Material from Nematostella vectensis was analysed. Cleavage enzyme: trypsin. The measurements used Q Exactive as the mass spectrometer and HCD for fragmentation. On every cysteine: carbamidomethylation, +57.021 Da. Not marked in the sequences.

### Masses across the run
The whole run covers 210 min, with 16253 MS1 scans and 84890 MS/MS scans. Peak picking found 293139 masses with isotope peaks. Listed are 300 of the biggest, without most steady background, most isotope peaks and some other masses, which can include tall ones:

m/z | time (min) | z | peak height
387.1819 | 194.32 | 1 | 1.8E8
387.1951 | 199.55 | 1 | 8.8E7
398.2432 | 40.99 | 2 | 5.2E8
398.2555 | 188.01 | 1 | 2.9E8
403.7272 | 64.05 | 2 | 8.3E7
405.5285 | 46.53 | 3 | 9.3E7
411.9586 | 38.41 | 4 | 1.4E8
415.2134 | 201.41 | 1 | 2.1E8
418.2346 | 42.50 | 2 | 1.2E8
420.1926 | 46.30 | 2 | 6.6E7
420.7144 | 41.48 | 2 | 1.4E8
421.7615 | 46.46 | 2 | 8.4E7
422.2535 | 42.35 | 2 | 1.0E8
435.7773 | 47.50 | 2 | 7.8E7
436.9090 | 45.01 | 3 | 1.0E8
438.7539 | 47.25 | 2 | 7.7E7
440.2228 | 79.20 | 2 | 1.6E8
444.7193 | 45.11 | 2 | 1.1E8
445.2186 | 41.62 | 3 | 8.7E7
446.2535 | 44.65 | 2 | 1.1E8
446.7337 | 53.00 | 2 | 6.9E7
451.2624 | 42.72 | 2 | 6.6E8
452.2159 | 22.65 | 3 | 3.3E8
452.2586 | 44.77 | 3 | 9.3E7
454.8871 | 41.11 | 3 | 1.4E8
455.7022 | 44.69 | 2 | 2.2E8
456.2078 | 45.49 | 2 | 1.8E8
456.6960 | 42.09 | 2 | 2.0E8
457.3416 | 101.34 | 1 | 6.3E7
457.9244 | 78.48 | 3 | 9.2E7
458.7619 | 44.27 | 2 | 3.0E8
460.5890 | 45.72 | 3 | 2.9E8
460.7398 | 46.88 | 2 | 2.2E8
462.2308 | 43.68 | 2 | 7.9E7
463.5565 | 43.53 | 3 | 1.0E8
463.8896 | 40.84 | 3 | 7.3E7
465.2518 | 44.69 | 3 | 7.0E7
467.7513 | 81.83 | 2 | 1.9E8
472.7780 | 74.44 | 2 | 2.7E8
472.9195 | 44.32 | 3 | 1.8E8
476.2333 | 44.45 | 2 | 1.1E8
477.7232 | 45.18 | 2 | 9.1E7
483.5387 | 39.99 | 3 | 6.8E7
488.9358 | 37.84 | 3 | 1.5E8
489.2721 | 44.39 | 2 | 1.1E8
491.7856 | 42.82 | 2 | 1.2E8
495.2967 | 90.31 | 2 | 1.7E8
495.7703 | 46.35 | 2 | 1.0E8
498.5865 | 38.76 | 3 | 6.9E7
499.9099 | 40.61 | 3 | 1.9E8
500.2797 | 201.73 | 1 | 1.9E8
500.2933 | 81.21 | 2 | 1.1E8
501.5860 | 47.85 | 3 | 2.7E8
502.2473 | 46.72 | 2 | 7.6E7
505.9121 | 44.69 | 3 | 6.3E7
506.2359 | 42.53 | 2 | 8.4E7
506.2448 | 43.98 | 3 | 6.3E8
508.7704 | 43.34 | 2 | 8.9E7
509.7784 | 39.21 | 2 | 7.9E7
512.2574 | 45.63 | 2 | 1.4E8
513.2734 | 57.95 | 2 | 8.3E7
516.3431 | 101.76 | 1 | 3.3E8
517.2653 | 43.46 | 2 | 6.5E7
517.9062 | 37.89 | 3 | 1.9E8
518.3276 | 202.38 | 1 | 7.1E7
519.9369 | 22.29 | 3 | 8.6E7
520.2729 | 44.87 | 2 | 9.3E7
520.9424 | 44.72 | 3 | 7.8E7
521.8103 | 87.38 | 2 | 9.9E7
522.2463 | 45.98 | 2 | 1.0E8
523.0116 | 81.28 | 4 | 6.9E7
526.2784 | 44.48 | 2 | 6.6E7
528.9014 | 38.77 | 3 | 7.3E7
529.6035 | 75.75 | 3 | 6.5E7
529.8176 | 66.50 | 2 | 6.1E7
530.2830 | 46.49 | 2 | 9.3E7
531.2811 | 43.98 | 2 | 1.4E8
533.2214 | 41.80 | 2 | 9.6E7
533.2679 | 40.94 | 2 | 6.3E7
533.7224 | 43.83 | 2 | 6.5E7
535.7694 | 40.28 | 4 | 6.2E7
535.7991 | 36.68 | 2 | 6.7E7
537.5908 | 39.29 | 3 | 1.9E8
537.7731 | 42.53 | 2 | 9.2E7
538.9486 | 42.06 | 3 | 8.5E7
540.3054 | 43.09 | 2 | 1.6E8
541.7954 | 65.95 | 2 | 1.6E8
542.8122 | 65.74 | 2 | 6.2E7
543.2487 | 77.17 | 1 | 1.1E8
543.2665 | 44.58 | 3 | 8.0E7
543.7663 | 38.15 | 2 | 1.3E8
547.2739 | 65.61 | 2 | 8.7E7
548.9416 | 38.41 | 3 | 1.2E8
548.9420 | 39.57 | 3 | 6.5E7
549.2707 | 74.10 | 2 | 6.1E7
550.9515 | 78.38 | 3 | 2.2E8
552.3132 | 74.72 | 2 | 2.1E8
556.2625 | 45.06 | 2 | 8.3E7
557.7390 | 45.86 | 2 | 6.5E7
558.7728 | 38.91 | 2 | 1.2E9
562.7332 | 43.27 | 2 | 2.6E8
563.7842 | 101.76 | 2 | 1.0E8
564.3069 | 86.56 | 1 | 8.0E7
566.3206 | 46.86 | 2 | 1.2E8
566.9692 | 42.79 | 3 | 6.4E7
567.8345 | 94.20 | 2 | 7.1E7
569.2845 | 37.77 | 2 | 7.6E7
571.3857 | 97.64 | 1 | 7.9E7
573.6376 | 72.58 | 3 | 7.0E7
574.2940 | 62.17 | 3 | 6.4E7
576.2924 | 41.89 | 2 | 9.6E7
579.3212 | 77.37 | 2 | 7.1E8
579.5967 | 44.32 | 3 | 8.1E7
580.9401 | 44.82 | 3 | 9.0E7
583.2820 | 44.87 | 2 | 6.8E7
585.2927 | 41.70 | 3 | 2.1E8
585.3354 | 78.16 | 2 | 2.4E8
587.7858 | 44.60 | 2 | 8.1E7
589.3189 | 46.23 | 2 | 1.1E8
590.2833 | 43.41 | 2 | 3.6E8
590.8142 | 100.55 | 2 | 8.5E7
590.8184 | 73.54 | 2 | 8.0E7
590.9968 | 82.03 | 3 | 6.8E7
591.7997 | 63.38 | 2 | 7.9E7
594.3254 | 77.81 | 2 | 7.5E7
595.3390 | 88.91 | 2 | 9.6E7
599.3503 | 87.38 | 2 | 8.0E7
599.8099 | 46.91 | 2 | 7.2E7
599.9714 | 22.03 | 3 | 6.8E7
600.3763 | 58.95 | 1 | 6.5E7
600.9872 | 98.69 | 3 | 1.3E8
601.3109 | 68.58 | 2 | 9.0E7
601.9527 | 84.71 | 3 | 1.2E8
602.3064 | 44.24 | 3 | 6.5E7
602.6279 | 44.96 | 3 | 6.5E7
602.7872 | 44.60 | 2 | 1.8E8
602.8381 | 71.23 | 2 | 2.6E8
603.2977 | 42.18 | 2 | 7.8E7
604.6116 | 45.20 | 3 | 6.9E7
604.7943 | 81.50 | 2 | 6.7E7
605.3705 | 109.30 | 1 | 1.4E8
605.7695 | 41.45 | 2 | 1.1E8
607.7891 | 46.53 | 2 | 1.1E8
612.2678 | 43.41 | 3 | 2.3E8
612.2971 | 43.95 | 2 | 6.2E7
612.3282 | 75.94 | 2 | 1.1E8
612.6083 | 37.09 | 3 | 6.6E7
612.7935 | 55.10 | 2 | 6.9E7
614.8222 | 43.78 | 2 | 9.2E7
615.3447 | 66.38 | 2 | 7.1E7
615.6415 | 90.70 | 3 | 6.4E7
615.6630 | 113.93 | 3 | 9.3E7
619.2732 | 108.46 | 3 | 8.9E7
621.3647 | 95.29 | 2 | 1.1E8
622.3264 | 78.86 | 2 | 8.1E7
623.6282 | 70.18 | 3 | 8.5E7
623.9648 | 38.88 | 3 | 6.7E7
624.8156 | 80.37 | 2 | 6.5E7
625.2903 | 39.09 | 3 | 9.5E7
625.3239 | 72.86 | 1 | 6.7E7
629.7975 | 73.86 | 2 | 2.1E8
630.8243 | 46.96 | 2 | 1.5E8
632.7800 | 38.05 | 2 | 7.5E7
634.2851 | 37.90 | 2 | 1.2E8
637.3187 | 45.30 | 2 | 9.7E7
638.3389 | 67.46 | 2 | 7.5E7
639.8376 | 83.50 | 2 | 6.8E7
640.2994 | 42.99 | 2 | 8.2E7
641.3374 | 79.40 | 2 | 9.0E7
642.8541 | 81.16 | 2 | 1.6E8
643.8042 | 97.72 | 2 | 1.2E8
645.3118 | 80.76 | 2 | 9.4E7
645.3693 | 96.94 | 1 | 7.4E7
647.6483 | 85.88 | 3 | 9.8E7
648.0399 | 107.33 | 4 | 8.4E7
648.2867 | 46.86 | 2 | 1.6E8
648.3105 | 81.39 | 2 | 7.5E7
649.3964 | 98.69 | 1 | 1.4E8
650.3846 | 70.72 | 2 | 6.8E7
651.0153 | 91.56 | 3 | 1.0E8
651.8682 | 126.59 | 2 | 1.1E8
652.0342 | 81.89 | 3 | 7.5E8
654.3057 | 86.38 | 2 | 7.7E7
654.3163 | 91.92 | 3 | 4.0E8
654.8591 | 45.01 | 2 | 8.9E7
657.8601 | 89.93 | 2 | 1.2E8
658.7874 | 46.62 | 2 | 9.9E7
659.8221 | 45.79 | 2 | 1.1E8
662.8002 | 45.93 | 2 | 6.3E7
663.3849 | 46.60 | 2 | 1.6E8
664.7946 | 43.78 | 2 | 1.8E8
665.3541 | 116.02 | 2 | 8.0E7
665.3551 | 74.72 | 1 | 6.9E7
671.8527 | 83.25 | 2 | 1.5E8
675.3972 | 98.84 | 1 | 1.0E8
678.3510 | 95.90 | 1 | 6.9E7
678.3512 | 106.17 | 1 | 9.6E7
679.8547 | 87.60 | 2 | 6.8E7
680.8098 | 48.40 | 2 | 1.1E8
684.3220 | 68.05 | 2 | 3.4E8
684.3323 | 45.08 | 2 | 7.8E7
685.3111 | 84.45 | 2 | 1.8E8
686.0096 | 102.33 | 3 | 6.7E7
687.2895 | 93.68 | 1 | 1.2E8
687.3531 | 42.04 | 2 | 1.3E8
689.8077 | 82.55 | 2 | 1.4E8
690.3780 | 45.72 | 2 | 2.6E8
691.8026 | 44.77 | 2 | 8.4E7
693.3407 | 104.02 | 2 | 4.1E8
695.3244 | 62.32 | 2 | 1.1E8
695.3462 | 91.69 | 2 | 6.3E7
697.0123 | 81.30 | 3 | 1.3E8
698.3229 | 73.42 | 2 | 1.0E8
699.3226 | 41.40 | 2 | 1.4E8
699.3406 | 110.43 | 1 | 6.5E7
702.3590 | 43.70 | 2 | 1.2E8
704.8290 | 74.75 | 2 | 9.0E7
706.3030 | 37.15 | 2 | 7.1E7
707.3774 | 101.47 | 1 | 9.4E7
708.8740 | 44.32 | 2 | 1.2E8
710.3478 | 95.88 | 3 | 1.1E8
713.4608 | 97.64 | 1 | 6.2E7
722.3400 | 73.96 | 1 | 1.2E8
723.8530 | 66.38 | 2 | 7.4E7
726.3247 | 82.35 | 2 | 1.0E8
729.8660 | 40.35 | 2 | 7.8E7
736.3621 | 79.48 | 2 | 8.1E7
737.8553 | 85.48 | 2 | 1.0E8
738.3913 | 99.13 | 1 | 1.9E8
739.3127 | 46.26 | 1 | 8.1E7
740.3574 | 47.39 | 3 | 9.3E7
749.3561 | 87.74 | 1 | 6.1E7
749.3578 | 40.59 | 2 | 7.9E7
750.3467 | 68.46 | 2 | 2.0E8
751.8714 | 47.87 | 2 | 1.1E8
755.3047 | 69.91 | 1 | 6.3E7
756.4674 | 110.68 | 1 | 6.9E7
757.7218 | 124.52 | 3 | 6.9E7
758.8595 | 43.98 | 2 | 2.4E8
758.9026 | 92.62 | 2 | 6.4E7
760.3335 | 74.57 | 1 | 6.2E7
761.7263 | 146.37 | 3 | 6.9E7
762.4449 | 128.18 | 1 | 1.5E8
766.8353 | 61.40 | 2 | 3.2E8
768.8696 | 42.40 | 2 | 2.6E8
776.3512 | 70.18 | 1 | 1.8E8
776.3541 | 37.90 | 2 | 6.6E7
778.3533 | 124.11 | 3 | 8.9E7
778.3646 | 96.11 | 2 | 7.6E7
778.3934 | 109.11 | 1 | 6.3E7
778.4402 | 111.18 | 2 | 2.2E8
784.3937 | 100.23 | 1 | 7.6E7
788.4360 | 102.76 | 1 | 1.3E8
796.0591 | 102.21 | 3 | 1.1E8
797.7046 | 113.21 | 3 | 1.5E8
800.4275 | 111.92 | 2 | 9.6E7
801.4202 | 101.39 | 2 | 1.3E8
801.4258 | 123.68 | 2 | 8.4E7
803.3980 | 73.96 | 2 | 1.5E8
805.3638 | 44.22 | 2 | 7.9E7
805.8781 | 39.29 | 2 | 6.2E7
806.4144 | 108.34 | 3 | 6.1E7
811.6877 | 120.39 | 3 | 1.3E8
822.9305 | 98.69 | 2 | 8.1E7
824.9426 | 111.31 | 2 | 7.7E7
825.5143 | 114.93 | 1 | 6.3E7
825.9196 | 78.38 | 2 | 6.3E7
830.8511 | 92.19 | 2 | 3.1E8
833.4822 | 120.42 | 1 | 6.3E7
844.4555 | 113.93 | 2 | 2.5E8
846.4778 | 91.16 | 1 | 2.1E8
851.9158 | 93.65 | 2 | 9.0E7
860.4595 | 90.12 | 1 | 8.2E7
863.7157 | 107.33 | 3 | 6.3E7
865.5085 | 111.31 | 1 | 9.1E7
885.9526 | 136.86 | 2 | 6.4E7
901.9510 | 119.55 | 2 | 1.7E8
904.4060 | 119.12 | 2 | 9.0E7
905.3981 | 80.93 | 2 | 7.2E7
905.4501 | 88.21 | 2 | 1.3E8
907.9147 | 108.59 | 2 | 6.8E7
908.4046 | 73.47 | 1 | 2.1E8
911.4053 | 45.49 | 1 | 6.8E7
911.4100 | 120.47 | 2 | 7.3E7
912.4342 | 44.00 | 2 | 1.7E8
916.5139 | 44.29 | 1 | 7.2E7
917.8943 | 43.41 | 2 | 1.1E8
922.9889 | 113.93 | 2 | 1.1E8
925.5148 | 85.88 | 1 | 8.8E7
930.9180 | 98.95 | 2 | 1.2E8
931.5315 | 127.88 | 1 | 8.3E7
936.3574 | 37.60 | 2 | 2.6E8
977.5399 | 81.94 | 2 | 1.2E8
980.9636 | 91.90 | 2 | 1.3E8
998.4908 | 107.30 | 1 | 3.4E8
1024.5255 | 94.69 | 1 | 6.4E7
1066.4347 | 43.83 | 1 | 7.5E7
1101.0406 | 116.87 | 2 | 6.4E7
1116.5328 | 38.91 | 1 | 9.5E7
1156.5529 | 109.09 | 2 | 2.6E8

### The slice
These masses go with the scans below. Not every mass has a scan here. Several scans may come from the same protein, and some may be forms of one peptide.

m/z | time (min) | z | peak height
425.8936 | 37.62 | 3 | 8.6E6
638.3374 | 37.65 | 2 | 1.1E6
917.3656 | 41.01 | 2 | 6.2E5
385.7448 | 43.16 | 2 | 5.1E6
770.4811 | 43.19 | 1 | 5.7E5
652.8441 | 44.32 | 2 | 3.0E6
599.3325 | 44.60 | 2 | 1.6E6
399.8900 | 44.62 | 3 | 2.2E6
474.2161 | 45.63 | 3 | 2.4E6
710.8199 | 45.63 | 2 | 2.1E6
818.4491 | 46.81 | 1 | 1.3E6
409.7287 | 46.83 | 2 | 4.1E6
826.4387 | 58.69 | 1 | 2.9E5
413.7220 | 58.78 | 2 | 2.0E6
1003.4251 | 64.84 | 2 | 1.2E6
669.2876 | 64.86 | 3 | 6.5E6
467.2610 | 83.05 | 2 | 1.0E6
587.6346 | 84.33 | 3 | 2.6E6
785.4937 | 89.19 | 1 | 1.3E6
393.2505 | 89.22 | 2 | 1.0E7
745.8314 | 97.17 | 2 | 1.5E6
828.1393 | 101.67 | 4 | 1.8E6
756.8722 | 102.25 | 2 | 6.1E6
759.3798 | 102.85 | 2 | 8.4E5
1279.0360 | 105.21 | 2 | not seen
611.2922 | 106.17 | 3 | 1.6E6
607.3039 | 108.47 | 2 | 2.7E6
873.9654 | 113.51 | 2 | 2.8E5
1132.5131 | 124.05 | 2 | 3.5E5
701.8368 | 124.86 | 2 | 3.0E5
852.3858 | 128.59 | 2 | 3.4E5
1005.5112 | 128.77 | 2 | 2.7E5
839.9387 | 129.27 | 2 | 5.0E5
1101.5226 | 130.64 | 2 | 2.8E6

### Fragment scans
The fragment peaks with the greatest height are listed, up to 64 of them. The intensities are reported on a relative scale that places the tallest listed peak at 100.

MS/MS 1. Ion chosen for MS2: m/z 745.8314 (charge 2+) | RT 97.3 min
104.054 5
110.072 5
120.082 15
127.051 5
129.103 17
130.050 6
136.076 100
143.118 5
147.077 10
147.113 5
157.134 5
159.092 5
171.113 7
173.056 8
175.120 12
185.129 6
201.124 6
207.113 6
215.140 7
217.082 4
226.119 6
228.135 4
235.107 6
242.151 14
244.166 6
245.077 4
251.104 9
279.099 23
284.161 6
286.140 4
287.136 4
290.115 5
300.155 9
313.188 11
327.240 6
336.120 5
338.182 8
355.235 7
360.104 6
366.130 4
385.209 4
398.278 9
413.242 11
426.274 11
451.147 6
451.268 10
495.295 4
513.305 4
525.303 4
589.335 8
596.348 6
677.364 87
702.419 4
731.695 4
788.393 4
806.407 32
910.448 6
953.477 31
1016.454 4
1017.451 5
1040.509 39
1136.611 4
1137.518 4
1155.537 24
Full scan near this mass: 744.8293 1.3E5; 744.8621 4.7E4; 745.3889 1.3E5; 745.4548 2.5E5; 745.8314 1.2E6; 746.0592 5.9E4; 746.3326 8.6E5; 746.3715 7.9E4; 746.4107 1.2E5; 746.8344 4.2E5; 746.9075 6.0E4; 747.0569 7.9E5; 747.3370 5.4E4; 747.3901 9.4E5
Top hit: GDYDSFEPELYR
Assignment confidence: 0.99
Ions assigned:
ion	m/z
immonium Y	136.076
y5+	677.364
y8+	1040.509
y6+	806.407
y7+	953.477
y9+	1155.537
int DY	279.099
immonium F	120.082
y1+	175.120
y3+	451.268
int DY-CO	251.104
y2+	338.182
b2+	173.056
int SF	235.107
int SF-CO	207.113
b4+	451.147
b3+	336.120
int YDS	366.130
y6-H2O+	788.393
y9-H2O+	1137.518

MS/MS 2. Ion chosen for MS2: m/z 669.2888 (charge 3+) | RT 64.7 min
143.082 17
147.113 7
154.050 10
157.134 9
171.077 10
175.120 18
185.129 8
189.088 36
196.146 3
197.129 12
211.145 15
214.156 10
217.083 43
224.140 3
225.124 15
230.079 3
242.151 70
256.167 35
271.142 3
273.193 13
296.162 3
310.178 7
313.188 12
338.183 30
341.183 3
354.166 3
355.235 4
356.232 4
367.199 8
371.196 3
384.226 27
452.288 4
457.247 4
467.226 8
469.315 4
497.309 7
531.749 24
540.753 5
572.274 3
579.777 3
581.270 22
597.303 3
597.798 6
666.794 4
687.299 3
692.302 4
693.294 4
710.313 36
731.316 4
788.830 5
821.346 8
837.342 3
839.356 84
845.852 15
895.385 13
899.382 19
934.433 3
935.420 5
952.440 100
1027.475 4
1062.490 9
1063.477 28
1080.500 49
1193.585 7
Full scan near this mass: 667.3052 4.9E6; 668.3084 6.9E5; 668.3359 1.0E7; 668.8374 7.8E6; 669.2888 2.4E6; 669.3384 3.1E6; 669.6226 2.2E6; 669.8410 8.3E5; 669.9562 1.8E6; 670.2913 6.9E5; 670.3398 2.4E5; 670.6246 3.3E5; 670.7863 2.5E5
Top hit: SEVNDESSMKPDDDFYK
Assignment confidence: 0.99
Ions assigned:
ion	m/z
b2+	217.083
a2+	189.088
y7+	899.382
y14++	845.852
y15++	895.385
y1+	147.113
y2+	310.178
y13++	788.830
y8+	1027.475
y11++	666.794
y3+	457.247
y12++	731.316
y4+	572.274
y14-NH3++	837.342
y5+	687.299

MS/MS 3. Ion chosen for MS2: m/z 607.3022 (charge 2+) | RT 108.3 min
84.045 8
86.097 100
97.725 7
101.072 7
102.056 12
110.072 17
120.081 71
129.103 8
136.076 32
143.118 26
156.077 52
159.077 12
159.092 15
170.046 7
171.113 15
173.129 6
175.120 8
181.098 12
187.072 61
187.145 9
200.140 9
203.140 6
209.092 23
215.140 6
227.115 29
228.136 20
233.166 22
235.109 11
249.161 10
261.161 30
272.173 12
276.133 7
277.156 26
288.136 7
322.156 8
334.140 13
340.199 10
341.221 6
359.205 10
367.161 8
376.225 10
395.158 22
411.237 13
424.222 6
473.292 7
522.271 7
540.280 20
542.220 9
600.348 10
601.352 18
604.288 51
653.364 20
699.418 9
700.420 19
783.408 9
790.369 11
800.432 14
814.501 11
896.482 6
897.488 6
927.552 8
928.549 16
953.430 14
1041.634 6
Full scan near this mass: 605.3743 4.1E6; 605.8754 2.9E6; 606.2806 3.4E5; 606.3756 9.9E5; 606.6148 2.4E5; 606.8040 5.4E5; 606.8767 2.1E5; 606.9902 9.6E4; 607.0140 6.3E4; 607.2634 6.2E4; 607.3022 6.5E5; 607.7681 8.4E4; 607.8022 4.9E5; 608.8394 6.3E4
Top hit: EPGEFLEALAH picked at isotope +1
Assignment confidence: 0.99
Ions assigned:
ion	m/z
immonium L/I	86.097
immonium F	120.081
y1+	156.077
y2+	227.115
b2-H2O+	209.092
b4-H2O+	395.158
y5+	540.280
y6+	653.364
immonium H	110.072
y7+	800.432
y4+	411.237
int GEF	334.140
a1+	102.056
y3+	340.199
immonium E-H2O	84.045
y5-H2O+	522.271

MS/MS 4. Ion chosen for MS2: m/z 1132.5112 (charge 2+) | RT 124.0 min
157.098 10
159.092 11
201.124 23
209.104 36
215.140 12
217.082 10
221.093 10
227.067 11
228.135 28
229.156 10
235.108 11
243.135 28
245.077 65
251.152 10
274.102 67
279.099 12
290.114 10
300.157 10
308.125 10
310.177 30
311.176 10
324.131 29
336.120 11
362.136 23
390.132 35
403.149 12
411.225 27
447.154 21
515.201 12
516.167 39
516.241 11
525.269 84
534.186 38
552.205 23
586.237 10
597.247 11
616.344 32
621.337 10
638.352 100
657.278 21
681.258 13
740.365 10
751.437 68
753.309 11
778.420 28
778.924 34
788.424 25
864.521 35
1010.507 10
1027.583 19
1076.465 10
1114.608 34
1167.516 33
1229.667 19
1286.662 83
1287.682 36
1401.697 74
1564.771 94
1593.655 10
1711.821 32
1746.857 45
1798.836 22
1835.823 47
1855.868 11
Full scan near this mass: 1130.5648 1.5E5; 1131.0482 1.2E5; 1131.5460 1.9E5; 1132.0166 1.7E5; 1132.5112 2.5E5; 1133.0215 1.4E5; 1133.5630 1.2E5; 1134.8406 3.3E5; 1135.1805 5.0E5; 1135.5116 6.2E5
Top hit: EDYGSFYDGDSYIILNTYK picked at isotope +1
Assignment confidence: 0.99
Ions assigned:
ion	m/z
y5+	638.352
y13+	1564.771
y4+	525.269
y11+	1286.662
y12+	1401.697
y6+	751.437
b2+	245.077
b5-H2O+	534.186
b3-H2O+	390.132
y7+	864.521
y9+	1114.608
y14+	1711.821
y2+	310.177
int LN	228.135
y3+	411.225
y15+	1798.836
b4-H2O+	447.154
y8+	1027.583
b6-H2O+	681.258
int DY	279.099
y16+	1855.868
int SF	235.108
b2-H2O+	227.067
int DYG	336.120
int YGS	308.125
a2+	217.082
int YGS-H2O	290.114
int YG	221.093

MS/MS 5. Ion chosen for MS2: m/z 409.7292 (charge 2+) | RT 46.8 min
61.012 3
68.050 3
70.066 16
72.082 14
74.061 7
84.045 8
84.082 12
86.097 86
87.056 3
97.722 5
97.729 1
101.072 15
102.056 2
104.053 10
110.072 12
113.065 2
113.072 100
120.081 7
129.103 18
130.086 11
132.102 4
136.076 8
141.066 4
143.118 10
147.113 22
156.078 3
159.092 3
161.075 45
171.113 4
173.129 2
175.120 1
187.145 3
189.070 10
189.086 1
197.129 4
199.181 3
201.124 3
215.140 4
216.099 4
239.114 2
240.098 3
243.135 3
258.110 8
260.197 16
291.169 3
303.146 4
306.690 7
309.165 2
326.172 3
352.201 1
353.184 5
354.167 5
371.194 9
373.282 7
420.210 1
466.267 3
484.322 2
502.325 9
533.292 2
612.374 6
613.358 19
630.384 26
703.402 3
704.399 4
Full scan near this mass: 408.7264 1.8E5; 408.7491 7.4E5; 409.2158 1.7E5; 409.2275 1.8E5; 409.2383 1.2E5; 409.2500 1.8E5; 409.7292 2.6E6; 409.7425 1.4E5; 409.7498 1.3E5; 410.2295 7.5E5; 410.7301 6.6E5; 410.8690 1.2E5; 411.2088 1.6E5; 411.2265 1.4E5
Top hit: GMQEILK
Assignment confidence: 0.99
Ions assigned:
ion	m/z
immonium L/I	86.097
a2+	161.075
y5+	630.384
y1+	147.113
y5-NH3+	613.358
y1-H2O+	129.103
y2+	260.197
immonium Q	101.072
immonium K-NH3	84.082
y1-NH3+	130.086
b2+	189.070
immonium M	104.053
int QEI	371.194
y4+	502.325
immonium E-H2O	84.045
int QE	258.110
y3+	373.282
y5-H2O++	306.690
y5-H2O+	612.374
int QEI-H2O	353.184
int EI-CO	215.140
int EI	243.135
int QE-H2O	240.098
immonium E	102.056

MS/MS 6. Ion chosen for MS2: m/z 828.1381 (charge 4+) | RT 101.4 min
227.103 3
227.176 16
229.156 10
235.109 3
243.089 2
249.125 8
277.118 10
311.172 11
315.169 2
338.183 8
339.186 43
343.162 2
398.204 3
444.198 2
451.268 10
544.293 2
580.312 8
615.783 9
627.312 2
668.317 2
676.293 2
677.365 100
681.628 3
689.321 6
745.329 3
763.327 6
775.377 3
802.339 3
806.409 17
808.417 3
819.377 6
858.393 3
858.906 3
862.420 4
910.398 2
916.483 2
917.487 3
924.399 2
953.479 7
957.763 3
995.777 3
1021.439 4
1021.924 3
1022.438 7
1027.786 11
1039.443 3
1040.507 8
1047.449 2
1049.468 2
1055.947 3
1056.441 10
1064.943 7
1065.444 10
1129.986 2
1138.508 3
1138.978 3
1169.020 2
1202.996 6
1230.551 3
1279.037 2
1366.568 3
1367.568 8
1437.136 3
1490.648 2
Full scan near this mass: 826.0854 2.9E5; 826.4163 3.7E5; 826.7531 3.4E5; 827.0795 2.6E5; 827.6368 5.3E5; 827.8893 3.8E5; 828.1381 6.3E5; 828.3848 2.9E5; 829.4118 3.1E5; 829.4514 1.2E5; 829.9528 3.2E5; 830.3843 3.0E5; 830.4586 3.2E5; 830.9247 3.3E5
Top hit: LLPNVSKDCEDSSFPKGDYDSFEPELYR picked at isotope +2
Assignment confidence: 0.55
Runners-up: LLPN[Deamidated]VSKDCEDSSFPKGDYDSFEPELYR picked at isotope +1 (prob. 0.35)
Ions assigned under the best match:
ion	m/z
y5+	677.365
y5++	339.186
y6+	806.409
b2+	227.176
int PNV	311.172
y26+++	1027.786
int FE	277.118
y3+	451.268
y4+	580.312
y8+	1040.507
y2+	338.183
int FE-CO	249.125
y7+	953.479
int EP	227.103
int SF	235.109
y9-NH3+	1138.508
y14++	858.393
int PNVS	398.204
y12+	1490.648
int PKGDYD	676.293
b21-H2O++	1169.020
y23+++	924.399

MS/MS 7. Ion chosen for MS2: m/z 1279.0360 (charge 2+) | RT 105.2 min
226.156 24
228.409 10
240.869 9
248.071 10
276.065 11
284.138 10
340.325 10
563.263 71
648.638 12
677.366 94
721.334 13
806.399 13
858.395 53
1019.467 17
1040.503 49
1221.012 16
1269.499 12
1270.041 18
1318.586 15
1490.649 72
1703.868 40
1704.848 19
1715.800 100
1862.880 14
Top hit: DCEDSSFPKGDYDSFEPELYR picked at isotope +1
Assignment confidence: 0.90
Ions assigned:
ion	m/z
y14+	1715.800
y5+	677.366
y12+	1490.649
y14++	858.395
y8+	1040.503
int PK	226.156
y20++	1221.012
y10+	1318.586
y15+	1862.880
y6+	806.399
parent-H2O++	1269.499
b2+	276.065
a2+	248.071

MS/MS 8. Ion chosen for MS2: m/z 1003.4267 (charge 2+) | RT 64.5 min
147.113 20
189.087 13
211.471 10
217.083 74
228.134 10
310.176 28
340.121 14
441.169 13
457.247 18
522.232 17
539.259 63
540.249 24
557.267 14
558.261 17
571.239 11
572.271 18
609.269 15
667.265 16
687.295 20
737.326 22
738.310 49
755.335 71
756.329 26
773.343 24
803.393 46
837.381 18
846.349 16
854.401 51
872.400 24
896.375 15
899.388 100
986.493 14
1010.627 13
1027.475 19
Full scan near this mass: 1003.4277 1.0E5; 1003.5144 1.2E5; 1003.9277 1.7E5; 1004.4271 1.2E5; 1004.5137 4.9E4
The same neutral mass as scan 2, at another charge and at about the same time. The peaks in common include scan 2's b2+, y1+, y2+, y3+, y4+, y5+, y7+ and y8+.
Top hit: SEVNDESSMKPDDDFYK
Assignment confidence: 0.99
Ions assigned:
ion	m/z
y7+	899.388
b2+	217.083
y2+	310.176
y1+	147.113
y5+	687.295
y8+	1027.475
y4+	572.271
y3+	457.247
a2+	189.087

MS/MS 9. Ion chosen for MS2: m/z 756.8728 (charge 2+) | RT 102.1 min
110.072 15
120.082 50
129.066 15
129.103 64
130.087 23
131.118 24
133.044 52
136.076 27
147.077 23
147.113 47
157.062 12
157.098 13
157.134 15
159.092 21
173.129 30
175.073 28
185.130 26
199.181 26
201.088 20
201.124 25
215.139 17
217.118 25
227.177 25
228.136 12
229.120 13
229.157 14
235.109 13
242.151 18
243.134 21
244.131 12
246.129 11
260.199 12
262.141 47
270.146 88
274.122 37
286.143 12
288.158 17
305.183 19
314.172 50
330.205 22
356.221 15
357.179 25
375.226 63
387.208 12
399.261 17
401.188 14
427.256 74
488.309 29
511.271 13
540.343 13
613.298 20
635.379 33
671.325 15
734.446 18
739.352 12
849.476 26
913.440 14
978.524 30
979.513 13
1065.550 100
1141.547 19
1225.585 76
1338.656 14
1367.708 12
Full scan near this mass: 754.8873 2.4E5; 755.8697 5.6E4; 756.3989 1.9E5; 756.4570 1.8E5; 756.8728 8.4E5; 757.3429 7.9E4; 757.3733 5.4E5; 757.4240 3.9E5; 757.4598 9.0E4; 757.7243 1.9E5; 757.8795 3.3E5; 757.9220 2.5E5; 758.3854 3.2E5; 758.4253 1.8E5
Top hit: SSLCSEDVFILDK
Assignment confidence: 0.99
Ions assigned:
ion	m/z
y9+	1065.550
b3-H2O+	270.146
y10+	1225.585
y1-H2O+	129.103
y3+	375.226
immonium C(cam)	133.044
immonium F	120.082
y1+	147.113
y2+	262.141
int LC	274.122
y5+	635.379
y8+	978.524
int SL-CO	173.129
y4+	488.309
b2+	175.073
y7+	849.476
int IL-CO	199.181
int SL	201.124
int IL	227.177
a2+	147.077
y1-NH3+	130.087
y10++	613.298
y6+	734.446
b3+	288.158
y11+	1338.656
int LD	229.120
y2-H2O+	244.131
b2-H2O+	157.062
int LC-CO	246.129

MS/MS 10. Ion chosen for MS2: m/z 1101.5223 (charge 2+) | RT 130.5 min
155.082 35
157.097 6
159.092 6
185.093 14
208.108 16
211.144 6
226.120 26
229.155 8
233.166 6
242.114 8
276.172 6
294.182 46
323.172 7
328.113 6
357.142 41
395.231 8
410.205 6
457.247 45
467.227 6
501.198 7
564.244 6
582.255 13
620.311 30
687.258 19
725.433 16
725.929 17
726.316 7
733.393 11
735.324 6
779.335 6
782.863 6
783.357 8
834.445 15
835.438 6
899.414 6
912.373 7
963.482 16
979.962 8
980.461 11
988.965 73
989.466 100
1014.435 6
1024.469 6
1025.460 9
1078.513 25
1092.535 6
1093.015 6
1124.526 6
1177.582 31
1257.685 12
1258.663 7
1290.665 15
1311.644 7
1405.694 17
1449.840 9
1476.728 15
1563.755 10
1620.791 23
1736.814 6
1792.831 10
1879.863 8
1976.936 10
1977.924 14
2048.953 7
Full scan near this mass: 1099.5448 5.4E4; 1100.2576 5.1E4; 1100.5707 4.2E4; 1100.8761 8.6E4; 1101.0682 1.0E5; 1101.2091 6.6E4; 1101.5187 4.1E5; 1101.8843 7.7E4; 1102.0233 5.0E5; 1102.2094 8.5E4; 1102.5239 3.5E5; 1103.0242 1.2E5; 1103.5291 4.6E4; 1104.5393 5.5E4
Top hit: GPAPSGDGSADIVDETLYYFK
Assignment confidence: 0.99
Ions assigned:
ion	m/z
y18++ iso1	989.466
y18++	988.965
y2+	294.182
y3+	457.247
int PSGD	357.142
b2+	155.082
y9+	1177.582
y4+	620.311
b3+	226.120
y8+	1078.513
y14+	1620.791
y11+	1405.694
y7+	963.482
b3-H2O+	208.108
y6+	834.445
y10+	1290.665
y12+	1476.728
int PS	185.093
y18+ iso1	1977.924
b7+	582.255
y18-NH3++	980.461
y5+	733.393
y18+	1976.936
y13+	1563.755
y16+	1792.831
b12+	1025.460
int PSG	242.114
y17+	1879.863
y18-H2O++	979.962
b11+	912.373
b4+	323.172
b9+	726.316
int PSGDGS	501.198
b13+	1124.526
b5+	410.205
parent-NH3++	1093.015
int PS-CO	157.097
b6+	467.227
b7-H2O+	564.244
y2-H2O+	276.172
b10-H2O+	779.335

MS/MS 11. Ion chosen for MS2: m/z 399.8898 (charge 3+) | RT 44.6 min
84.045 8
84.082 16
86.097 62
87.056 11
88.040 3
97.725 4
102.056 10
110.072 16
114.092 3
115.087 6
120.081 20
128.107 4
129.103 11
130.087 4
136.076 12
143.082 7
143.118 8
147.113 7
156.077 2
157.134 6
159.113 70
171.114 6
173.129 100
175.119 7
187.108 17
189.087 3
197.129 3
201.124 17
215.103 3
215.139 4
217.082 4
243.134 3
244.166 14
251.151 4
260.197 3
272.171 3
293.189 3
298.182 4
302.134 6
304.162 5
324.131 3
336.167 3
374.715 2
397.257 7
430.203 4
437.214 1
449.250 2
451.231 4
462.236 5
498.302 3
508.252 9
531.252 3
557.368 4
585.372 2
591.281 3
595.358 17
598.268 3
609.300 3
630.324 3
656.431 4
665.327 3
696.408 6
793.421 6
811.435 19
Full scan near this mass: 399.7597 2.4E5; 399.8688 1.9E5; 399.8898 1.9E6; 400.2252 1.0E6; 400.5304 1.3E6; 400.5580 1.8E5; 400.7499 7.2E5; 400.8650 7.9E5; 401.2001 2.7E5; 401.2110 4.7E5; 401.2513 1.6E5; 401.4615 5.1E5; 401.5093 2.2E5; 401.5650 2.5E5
Top hit: SLSVDTPTHLK
Assignment confidence: 0.99
Ions assigned:
ion	m/z
a2+	173.129
int SV-CO	159.113
immonium L/I	86.097
y7+	811.435
y5+	595.358
b2+	201.124
int SV	187.108
immonium K-NH3	84.082
immonium H	110.072
y1-H2O+	129.103
y1+	147.113
y3+	397.257
y6+	696.408
y7-H2O+	793.421
int SVD	302.134
y5++	298.182
int HL	251.151
int DT	217.082
y1-NH3+	130.087
y2+	260.197
y4+	498.302
int DT-CO	189.087
int VD	215.103
immonium D	88.040
int PTH	336.167
int PTHL	449.250
int TPTH	437.214

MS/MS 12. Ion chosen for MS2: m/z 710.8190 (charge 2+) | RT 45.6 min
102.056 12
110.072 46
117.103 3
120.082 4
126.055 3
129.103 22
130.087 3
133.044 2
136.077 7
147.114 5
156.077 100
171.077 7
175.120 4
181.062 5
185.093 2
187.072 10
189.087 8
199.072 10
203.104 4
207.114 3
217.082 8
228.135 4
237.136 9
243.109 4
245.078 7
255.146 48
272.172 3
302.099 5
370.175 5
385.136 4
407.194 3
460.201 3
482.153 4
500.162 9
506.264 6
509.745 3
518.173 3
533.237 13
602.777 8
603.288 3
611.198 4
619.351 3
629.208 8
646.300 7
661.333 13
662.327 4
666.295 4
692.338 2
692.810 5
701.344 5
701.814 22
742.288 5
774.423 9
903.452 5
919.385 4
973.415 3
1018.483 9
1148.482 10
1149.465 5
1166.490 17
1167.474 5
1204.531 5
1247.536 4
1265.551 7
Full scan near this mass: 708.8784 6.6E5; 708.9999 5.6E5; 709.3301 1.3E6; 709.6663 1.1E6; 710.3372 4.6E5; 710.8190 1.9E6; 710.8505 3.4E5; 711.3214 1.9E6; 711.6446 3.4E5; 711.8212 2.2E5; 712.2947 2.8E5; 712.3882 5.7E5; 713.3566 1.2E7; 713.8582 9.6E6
Top hit: ESGEDELKYDVH
Assignment confidence: 0.99
Ions assigned:
ion	m/z
y1+	156.077
y2+	255.146
immonium H	110.072
parent-H2O++	701.814
b10+	1166.490
y5+	661.333
y4+	533.237
a1+	102.056
b10-H2O+	1148.482
int GE	187.072
b2-H2O+	199.072
b5-H2O+	500.162
y2-H2O+	237.136
y8+	1018.483
y6+	774.423
b2+	217.082
y10++	602.777
a2+	189.087
b6-H2O+	629.208
immonium Y	136.077
y11++	646.300
int ED	245.078
b11+	1265.551
int KYDV	506.264
y3+	370.175
y7+	903.452
b10-NH3+	1149.465
int GED	302.099
b7-H2O+	742.288
y10+	1204.531
b11-H2O+	1247.536
b4-H2O+	385.136
y8++	509.745
int KYD	407.194
b5+	518.173

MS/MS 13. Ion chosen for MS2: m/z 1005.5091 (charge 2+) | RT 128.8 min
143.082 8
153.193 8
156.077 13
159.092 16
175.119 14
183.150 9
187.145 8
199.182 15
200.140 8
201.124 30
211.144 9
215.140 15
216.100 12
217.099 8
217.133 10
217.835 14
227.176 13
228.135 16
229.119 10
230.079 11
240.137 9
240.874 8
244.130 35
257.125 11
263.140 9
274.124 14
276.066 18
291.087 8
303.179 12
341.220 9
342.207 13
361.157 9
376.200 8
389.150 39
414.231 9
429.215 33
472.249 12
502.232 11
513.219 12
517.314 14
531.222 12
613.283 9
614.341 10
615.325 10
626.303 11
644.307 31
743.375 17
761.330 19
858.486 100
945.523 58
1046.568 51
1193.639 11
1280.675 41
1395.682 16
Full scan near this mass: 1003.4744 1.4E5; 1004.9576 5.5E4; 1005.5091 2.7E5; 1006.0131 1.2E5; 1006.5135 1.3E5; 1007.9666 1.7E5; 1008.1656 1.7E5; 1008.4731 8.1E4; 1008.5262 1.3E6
Top hit: LLDCLDSFTSPPFTIQR
Assignment confidence: 0.99
Ions assigned:
ion	m/z
y7+	858.486
y8+	945.523
y9+	1046.568
y11+	1280.675
int LDC	389.150
int SPPF	429.215
int LD-CO	201.124
int DC	276.066
y12+	1395.682
int TI	215.140
a2+	199.182
y4+	517.314
y1+	175.119
int CL	274.124
b3+	342.207
b2+	227.176
y2+	303.179
y10+	1193.639
b4+	502.232
int LD	229.119
b5+	615.325
int TI-CO	187.145

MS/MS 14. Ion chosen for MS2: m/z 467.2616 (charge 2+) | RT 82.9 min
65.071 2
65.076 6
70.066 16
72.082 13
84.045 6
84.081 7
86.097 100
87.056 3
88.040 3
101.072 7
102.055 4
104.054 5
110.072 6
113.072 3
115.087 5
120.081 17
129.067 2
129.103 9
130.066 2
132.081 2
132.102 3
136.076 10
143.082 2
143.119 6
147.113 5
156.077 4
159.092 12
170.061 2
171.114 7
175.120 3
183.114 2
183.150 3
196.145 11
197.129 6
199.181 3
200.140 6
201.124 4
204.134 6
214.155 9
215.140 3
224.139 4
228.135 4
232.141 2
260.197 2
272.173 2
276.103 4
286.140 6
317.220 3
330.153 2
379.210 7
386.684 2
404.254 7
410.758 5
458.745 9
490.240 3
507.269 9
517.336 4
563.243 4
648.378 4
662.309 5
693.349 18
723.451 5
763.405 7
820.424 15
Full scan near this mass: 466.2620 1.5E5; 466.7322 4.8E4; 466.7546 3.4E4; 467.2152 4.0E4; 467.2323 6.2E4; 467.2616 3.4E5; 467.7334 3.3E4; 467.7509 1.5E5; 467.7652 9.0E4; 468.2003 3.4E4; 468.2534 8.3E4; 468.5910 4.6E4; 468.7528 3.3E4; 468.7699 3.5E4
Top hit: LGDMLSLGK
Assignment confidence: 0.99
Ions assigned:
ion	m/z
immonium L/I	86.097
y8+	820.424
y1-H2O+	129.103
parent-NH3++	458.745
y4+	404.254
immonium K-NH3	84.081
b2+	171.114
y7+	763.405
a2+	143.119
b3+	286.140
y2+	204.134
immonium M	104.054
y1+	147.113
y6+	648.378
y5+	517.336
immonium D	88.040
y3+	317.220

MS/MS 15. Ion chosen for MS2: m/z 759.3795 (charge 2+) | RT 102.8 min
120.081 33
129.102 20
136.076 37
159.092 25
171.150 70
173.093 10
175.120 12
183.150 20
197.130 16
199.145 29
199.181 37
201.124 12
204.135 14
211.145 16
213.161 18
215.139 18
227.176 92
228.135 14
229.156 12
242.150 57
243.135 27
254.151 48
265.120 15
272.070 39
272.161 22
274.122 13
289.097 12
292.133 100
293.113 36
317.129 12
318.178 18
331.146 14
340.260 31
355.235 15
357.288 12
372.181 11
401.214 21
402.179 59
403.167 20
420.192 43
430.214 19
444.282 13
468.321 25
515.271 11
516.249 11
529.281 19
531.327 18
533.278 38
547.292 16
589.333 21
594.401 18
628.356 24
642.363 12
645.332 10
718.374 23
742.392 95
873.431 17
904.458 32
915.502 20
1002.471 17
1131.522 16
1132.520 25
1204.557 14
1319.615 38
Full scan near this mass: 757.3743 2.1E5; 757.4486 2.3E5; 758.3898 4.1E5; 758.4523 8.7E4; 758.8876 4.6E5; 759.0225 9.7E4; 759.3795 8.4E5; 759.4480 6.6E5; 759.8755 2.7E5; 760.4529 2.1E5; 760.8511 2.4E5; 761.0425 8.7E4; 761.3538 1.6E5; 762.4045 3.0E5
Top hit: VVDGGWWEGTLNGK
Assignment confidence: 0.99
Ions assigned:
ion	m/z
a2+	171.150
y12+	1319.615
y8+	904.458
b2+	199.145
immonium W	159.092
y7+	718.374
y6+	589.333
y1-H2O+	129.102
y3+	318.178
y2+	204.135

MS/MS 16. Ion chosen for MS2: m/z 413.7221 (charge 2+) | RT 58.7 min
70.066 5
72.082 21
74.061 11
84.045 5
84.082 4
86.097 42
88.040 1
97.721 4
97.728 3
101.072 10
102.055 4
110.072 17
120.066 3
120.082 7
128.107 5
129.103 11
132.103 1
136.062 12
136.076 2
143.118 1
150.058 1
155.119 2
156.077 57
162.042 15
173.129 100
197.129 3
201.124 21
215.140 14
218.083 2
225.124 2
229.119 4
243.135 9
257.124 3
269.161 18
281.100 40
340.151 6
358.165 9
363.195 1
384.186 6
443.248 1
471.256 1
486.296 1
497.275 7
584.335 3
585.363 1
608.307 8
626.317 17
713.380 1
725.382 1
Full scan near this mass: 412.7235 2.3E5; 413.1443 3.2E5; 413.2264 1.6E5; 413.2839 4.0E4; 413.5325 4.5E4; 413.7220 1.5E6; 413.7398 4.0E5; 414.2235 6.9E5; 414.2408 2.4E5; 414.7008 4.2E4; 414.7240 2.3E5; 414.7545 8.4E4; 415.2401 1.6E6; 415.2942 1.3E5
Top hit: TVELDIH
Assignment confidence: 0.99
Ions assigned:
ion	m/z
a2+	173.129
y1+	156.077
immonium L/I	86.097
immonium V	72.082
b2+	201.124
y2+	269.161
immonium H	110.072
y5+	626.317
int EL-CO	215.140
a1+	74.061
int ELD	358.165
int EL	243.135
y5-H2O+	608.307
y4+	497.275
int ELD-H2O	340.151
y3+	384.186
immonium E-H2O	84.045
int VE	229.119
immonium E	102.055
int EL-H2O	225.124
b4+	443.248
y6++	363.195
immonium D	88.040
y6+	725.382

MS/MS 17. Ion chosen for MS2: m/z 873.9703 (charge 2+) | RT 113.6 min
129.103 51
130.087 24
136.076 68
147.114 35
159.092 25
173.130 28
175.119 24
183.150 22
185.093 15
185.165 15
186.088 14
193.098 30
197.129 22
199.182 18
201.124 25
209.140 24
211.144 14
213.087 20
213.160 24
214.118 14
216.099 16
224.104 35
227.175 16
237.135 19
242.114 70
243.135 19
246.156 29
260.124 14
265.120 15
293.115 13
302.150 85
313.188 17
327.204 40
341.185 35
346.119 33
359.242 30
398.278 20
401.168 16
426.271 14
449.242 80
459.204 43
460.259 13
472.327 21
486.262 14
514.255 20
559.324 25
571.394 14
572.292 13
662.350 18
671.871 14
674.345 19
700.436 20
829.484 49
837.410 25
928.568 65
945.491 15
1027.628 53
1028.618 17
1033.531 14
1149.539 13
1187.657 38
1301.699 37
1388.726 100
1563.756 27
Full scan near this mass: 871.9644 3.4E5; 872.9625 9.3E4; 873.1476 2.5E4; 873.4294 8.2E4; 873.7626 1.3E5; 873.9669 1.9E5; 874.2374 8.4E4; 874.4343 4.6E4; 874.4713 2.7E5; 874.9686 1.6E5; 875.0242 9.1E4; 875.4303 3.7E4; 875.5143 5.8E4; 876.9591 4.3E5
Top hit: GTTVSNCVVEEVLLAR
Assignment confidence: 0.90
Ions assigned:
ion	m/z
y12+	1388.726
b3-H2O+	242.114
y9+	1027.628
y7+	829.484
y10+	1187.657
y11+	1301.699
b4-H2O+	341.185
y3+	359.242
y2+	246.156
y1+	175.119
y4+	472.327
y6+	700.436
b3+	260.124
y5+	571.394

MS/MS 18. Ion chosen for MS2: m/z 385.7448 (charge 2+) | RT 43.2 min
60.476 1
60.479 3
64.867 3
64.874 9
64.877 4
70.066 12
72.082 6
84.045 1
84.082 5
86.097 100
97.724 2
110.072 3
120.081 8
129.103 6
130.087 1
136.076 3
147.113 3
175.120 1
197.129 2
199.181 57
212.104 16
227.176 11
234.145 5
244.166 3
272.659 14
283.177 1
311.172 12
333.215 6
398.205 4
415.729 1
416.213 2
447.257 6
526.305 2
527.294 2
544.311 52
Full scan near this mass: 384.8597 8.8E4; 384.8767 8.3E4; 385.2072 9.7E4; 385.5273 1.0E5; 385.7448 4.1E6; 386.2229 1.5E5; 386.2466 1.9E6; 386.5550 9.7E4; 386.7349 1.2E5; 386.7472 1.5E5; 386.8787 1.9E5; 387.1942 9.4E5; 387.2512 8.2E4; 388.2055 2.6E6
Top hit: LLPNVSK
Assignment confidence: 0.98
Ions assigned:
ion	m/z
immonium L/I	86.097
a2+	199.181
y5+	544.311
int PN	212.104
y5++	272.659
int PNV	311.172
immonium P	70.066
b2+	227.176
y4+	447.257
y3+	333.215
immonium V	72.082
y1-H2O+	129.103
y2+	234.145
immonium K-NH3	84.082
int PNVS	398.205
y1+	147.113
y5-H2O+	526.305
y1-NH3+	130.087

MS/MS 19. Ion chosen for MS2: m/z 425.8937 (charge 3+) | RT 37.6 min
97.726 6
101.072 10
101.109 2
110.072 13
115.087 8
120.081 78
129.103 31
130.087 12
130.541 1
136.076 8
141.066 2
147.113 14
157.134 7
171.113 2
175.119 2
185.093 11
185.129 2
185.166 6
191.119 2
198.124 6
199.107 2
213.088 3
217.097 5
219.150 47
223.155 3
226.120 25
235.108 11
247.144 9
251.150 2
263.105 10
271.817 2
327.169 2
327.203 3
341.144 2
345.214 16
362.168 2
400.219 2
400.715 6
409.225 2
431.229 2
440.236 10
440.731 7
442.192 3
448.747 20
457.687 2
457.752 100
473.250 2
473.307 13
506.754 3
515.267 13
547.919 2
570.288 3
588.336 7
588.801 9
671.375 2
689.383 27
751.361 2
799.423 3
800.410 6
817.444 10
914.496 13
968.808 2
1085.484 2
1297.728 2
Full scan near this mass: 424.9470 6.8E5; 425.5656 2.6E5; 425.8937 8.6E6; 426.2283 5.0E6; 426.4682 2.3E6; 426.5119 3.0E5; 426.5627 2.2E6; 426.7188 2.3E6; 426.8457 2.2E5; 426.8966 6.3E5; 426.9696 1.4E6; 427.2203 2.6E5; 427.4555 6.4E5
Top hit: VFDPQTDKPTK
Assignment confidence: 0.99
Ions assigned:
ion	m/z
y8++	457.752
immonium F	120.081
a2+	219.150
y1-H2O+	129.103
y6+	689.383
int PQ	226.120
y8-H2O++	448.747
y3+	345.214
y1+	147.113
y4+	473.307
y9++	515.267
y8+	914.496
y1-NH3+	130.087
int DP-CO	185.093
int FD-CO	235.108
y7+	817.444
int FD	263.105
immonium Q	101.072
y10++	588.801
b2+	247.144
y5+	588.336
y7-NH3++	400.715
y7-NH3+	800.410
int PQ-CO	198.124
int DPQT	442.192
int DP	213.088
int PQTDK	570.288
y9-NH3++	506.754
y3-H2O+	327.203
y7++	409.225
int PT-CO	171.113
y7-H2O++	400.219
int PQT	327.169
y6-H2O+	671.375
int PT	199.107
int DPQ	341.144
immonium K	101.109
b3+	362.168

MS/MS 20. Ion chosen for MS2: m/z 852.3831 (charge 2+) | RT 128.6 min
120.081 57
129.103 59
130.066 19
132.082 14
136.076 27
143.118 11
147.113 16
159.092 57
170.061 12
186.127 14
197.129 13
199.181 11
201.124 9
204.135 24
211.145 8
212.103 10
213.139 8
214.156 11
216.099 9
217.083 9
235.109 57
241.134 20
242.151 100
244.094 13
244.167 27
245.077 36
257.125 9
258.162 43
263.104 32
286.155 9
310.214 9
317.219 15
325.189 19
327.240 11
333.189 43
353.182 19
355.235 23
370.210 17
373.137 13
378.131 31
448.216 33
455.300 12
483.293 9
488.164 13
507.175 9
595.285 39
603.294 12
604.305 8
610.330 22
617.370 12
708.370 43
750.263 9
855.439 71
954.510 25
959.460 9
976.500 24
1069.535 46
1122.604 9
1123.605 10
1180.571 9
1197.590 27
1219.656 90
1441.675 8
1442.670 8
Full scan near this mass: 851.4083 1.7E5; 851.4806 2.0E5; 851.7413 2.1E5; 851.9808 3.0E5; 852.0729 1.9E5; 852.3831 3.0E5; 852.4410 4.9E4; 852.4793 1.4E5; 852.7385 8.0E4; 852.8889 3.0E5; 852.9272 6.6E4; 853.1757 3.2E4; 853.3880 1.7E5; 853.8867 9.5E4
Top hit: DFDEQDVFLFDTGR
Assignment confidence: 0.99
Ions assigned:
ion	m/z
y7+	855.439
a2+	235.109
immonium F	120.081
y9+	1069.535
y3+	333.189
y6+	708.370
y5+	595.285
y4+	448.216
b2+	263.104
b3+	378.131
y10+	1197.590
y8+	954.510
int DEQ	373.137
int DEQD	488.164
b4+	507.175
b6+	750.263
y10-NH3+	1180.571
y12+ iso1	1442.670
y12+	1441.675

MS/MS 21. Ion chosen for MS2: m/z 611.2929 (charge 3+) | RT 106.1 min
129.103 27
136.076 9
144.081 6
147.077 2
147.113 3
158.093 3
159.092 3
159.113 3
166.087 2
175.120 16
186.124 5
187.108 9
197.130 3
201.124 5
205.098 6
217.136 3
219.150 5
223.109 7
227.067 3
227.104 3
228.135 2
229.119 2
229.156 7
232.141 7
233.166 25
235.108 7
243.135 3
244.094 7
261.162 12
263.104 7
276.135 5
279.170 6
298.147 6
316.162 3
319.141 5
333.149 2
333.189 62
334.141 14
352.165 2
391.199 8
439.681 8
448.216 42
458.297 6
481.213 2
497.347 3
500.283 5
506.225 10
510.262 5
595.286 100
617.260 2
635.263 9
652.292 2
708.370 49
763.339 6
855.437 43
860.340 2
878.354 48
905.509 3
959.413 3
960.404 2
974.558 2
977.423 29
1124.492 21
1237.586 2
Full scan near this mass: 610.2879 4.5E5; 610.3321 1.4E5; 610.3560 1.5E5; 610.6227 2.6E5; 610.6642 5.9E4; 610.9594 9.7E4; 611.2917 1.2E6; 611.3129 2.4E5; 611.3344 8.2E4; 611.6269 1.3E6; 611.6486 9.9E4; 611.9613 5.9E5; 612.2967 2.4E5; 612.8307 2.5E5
Compared with scan 20, the neutral mass is about 128.11 Da heavier. Shared peaks include scan 20's y3+, y4+, y5+, y6+ and y7+. Moved by the same mass: that scan's b2+ to 391.199 (b3+ here), b3+ to 506.225 (b4+ here), b6+ to 878.354 (b7+ here).
Top hit: KDFDEQDVFLFDTGR
Assignment confidence: 0.99
Ions assigned:
ion	m/z
y5+	595.286
y3+	333.189
y6+	708.370
b7+	878.354
y7+	855.437
y4+	448.216
b8+	977.423
int FL-CO	233.166
b9+	1124.492
y1+	175.120
int FL	261.162
b4+	506.225
b5+	635.263
b7++	439.681
b3+	391.199
int DF-CO	235.108
y2+	232.141
int QD	244.094
int DF	263.104
y5++	298.147
y1-NH3+	158.093
b2-NH3+	227.104
b8-H2O+	959.413
y3-NH3+	316.162
b5-H2O+	617.260
b7-H2O+	860.340
b10+	1237.586
b8-NH3+	960.404

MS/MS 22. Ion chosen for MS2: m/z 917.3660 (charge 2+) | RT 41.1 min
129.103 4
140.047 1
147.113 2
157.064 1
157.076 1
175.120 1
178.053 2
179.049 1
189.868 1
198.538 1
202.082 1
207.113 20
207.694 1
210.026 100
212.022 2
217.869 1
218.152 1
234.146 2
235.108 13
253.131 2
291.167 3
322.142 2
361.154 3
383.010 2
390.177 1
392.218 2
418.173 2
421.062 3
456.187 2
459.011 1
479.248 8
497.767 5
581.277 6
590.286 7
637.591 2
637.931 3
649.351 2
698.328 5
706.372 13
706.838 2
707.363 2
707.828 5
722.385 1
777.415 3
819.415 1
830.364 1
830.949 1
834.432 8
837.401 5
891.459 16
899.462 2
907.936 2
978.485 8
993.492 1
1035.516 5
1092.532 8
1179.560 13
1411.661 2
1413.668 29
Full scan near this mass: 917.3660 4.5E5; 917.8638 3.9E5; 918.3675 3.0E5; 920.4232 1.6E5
Top hit: unknown

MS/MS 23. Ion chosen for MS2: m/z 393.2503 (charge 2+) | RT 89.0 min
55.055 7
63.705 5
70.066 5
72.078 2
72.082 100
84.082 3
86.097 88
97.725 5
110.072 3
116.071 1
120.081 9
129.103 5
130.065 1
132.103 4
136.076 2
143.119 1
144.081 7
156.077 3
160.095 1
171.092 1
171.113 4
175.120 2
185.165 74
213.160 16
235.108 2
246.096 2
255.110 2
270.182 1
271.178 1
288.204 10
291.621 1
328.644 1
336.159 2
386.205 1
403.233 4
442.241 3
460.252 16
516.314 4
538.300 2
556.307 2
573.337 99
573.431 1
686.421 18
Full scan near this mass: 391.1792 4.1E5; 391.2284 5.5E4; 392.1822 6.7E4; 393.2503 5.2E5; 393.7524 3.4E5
Top hit: VIGILDR
Assignment confidence: 0.85
Runners-up: VIGIDLR (prob. 0.10)
Ions assigned under the best match:
ion	m/z
immonium V	72.082
y5+	573.337
immonium L/I	86.097
a2+	185.165
y6+	686.421
b2+	213.160
y4+	516.314
int IG	171.113
y3+	403.233
y5-NH3+	556.307
y1+	175.120
y3-NH3+	386.205
int IG-CO	143.119
b3+	270.182

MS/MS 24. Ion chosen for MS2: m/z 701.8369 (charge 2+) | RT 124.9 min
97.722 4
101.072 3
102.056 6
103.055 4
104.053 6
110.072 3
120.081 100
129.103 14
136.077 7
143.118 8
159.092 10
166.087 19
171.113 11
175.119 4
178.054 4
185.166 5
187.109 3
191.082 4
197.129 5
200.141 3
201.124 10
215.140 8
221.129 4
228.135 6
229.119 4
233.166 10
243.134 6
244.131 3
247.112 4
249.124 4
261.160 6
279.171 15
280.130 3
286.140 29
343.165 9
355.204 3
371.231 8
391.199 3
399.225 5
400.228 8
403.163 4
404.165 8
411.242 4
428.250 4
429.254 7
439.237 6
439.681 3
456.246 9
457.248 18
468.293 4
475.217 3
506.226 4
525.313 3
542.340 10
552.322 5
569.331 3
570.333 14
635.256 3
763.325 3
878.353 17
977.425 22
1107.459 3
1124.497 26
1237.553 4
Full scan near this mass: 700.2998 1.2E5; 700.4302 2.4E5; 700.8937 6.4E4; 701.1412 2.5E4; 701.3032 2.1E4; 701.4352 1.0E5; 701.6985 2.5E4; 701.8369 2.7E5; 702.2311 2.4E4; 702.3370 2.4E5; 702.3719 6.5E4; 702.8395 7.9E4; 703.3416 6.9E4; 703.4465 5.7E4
Against scan 21, the neutral mass is about 429.20 Da lighter. Recurring here: scan 21's b3+, b4+, b7+, b7++, b8+ and b9+. Moved by the same mass: scan 21's y5+ to 166.087 (y1+ here), y6+ to 279.171 (y2+ here).
Top hit: KDFDEQDVFLF
Assignment confidence: 0.99
Ions assigned:
ion	m/z
immonium F	120.081
b9+	1124.497
b8+	977.425
y1+	166.087
b7+	878.353
y2+	279.171
int QDV	343.165
y2-H2O+	261.160
immonium E	102.056
b4+	506.226
immonium Q	101.072
b6+	763.325
b7++	439.681
y4+	525.313
b9-NH3+	1107.459
b3+	391.199
b2+	244.131

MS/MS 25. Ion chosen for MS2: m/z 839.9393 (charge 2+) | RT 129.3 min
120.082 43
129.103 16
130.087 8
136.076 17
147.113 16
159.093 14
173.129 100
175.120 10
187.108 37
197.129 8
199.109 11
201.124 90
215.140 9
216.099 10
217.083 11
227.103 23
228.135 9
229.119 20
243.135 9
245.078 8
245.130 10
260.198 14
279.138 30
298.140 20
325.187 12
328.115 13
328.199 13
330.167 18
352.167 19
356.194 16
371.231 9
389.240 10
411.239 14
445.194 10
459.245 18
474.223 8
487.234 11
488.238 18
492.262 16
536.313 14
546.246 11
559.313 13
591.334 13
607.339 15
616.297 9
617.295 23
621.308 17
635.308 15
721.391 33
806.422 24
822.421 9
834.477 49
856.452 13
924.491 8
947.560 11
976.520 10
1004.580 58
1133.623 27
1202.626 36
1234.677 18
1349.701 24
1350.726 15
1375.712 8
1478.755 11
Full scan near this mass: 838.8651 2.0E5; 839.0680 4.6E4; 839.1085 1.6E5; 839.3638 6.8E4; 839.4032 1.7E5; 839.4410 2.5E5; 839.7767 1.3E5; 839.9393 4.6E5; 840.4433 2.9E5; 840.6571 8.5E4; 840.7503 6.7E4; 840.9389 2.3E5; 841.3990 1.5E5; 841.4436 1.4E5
Top hit: SLEDTEGILNAFEIK
Assignment confidence: 0.99
Ions assigned:
ion	m/z
a2+	173.129
b2+	201.124
y9+	1004.580
y7+	834.477
immonium F	120.082
y6+	721.391
y10+	1133.623
y12+	1349.701
b3+	330.167
y11+	1234.677
y1+	147.113
y1-H2O+	129.103
y2+	260.198
y4+	536.313
y8+	947.560
int DT	217.083
y13+	1478.755
b5+	546.246
b4+	445.194
y3+	389.240
int LE	243.135
int LE-CO	215.140
y3-H2O+	371.231
int LN	228.135
int ED	245.078
y1-NH3+	130.087

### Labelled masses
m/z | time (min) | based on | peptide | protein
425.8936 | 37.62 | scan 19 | VFDPQTDKPTK | Actin-related protein 2/3 complex subunit 3 (A7SA67)
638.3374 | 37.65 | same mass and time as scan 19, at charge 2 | VFDPQTDKPTK | Actin-related protein 2/3 complex subunit 3 (A7SA67)
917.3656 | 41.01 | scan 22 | unknown | -
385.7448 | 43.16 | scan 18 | LLPNVSK | Gelsolin-like domain-containing protein (A7RGV0)
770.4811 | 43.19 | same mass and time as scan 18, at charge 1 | LLPNVSK | Gelsolin-like domain-containing protein (A7RGV0)
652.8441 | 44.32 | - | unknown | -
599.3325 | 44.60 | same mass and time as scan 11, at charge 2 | SLSVDTPTHLK | Angiotensin-converting enzyme (A7SKY7)
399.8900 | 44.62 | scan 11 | SLSVDTPTHLK | Angiotensin-converting enzyme (A7SKY7)
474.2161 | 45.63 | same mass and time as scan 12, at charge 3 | ESGEDELKYDVH | Gelsolin-like domain-containing protein (A7RGV0)
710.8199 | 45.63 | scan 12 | ESGEDELKYDVH | Gelsolin-like domain-containing protein (A7RGV0)
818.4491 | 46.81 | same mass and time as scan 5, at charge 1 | GMQEILK | Gelsolin-like domain-containing protein (A7RGV0)
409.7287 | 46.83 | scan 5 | GMQEILK | Gelsolin-like domain-containing protein (A7RGV0)
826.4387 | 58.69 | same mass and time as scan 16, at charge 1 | TVELDIH | Gelsolin-like domain-containing protein (A7RGV0)
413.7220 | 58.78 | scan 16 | TVELDIH | Gelsolin-like domain-containing protein (A7RGV0)
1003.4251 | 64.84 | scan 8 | SEVNDESSMKPDDDFYK | Gelsolin-like domain-containing protein (A7RGV0)
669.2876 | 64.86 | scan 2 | SEVNDESSMKPDDDFYK | Gelsolin-like domain-containing protein (A7RGV0)
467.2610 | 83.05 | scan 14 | LGDMLSLGK | Angiotensin-converting enzyme (A7SKY7)
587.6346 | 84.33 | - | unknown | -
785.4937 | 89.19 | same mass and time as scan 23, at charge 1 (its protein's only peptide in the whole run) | VIGILDR | Uncharacterized protein (A7SM58) (rests on one peptide)
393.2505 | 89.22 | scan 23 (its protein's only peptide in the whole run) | VIGILDR | Uncharacterized protein (A7SM58) (rests on one peptide)
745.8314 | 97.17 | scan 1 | GDYDSFEPELYR | Gelsolin-like domain-containing protein (A7RGV0)
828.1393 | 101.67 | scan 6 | LLPNVSKDCEDSSFPKGDYDSFEPELYR picked at isotope +2 (uncertain) | Gelsolin-like domain-containing protein (A7RGV0)
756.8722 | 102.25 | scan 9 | SSLCSEDVFILDK | Gelsolin-like domain-containing protein (A7RGV0)
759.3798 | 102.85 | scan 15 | VVDGGWWEGTLNGK | Rho guanine nucleotide exchange factor 7 (A7SKW6)
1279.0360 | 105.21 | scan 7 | DCEDSSFPKGDYDSFEPELYR picked at isotope +1 | Gelsolin-like domain-containing protein (A7RGV0)
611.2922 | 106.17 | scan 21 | KDFDEQDVFLFDTGR | Gelsolin-like domain-containing protein (A7RGV0)
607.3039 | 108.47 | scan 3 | EPGEFLEALAH picked at isotope +1 | Gelsolin-like domain-containing protein (A7RGV0)
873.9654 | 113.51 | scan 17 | GTTVSNCVVEEVLLAR | Gelsolin-like domain-containing protein (A7RGV0)
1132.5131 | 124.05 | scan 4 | EDYGSFYDGDSYIILNTYK picked at isotope +1 | Gelsolin-like domain-containing protein (A7RGV0)
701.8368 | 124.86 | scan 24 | KDFDEQDVFLF | Gelsolin-like domain-containing protein (A7RGV0)
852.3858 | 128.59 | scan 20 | DFDEQDVFLFDTGR | Gelsolin-like domain-containing protein (A7RGV0)
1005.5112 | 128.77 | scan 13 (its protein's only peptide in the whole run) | LLDCLDSFTSPPFTIQR | Serine/threonine-protein phosphatase 4 regulatory subunit 2 (A7RKE9) (rests on one peptide)
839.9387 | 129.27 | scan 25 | SLEDTEGILNAFEIK | Rho guanine nucleotide exchange factor 7 (A7SKW6)
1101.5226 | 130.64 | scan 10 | GPAPSGDGSADIVDETLYYFK | Actin-related protein 2/3 complex subunit 3 (A7SA67)

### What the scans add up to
- Scans 1, 2, 3, 4, 5, 6, 7, 8, 9, 12, 16, 17, 18, 20, 21 and 24: 15 peptides of Gelsolin-like domain-containing protein (NEMVEDRAFT_v1g158484, A7RGV0). These scans cover residues 64-94, 113-119, 173-201, 221-227, 238-282, 303-317 and 361-371 of its 371 residues.
- Scans 10 and 19: 2 peptides of Actin-related protein 2/3 complex subunit 3 (NEMVEDRAFT_v1g235176, A7SA67). These scans cover residues 28-48 and 146-156 of its 176 residues.
- Scans 11 and 14: 2 peptides of Angiotensin-converting enzyme (NEMVEDRAFT_v1g190941, A7SKY7). These scans cover residues 865-875 and 1009-1017 of its 1096 residues.
- Scans 15 and 25: 2 peptides of Rho guanine nucleotide exchange factor 7 (NEMVEDRAFT_v1g245940, A7SKW6). These scans cover residues 203-216 and 613-627 of its 1067 residues.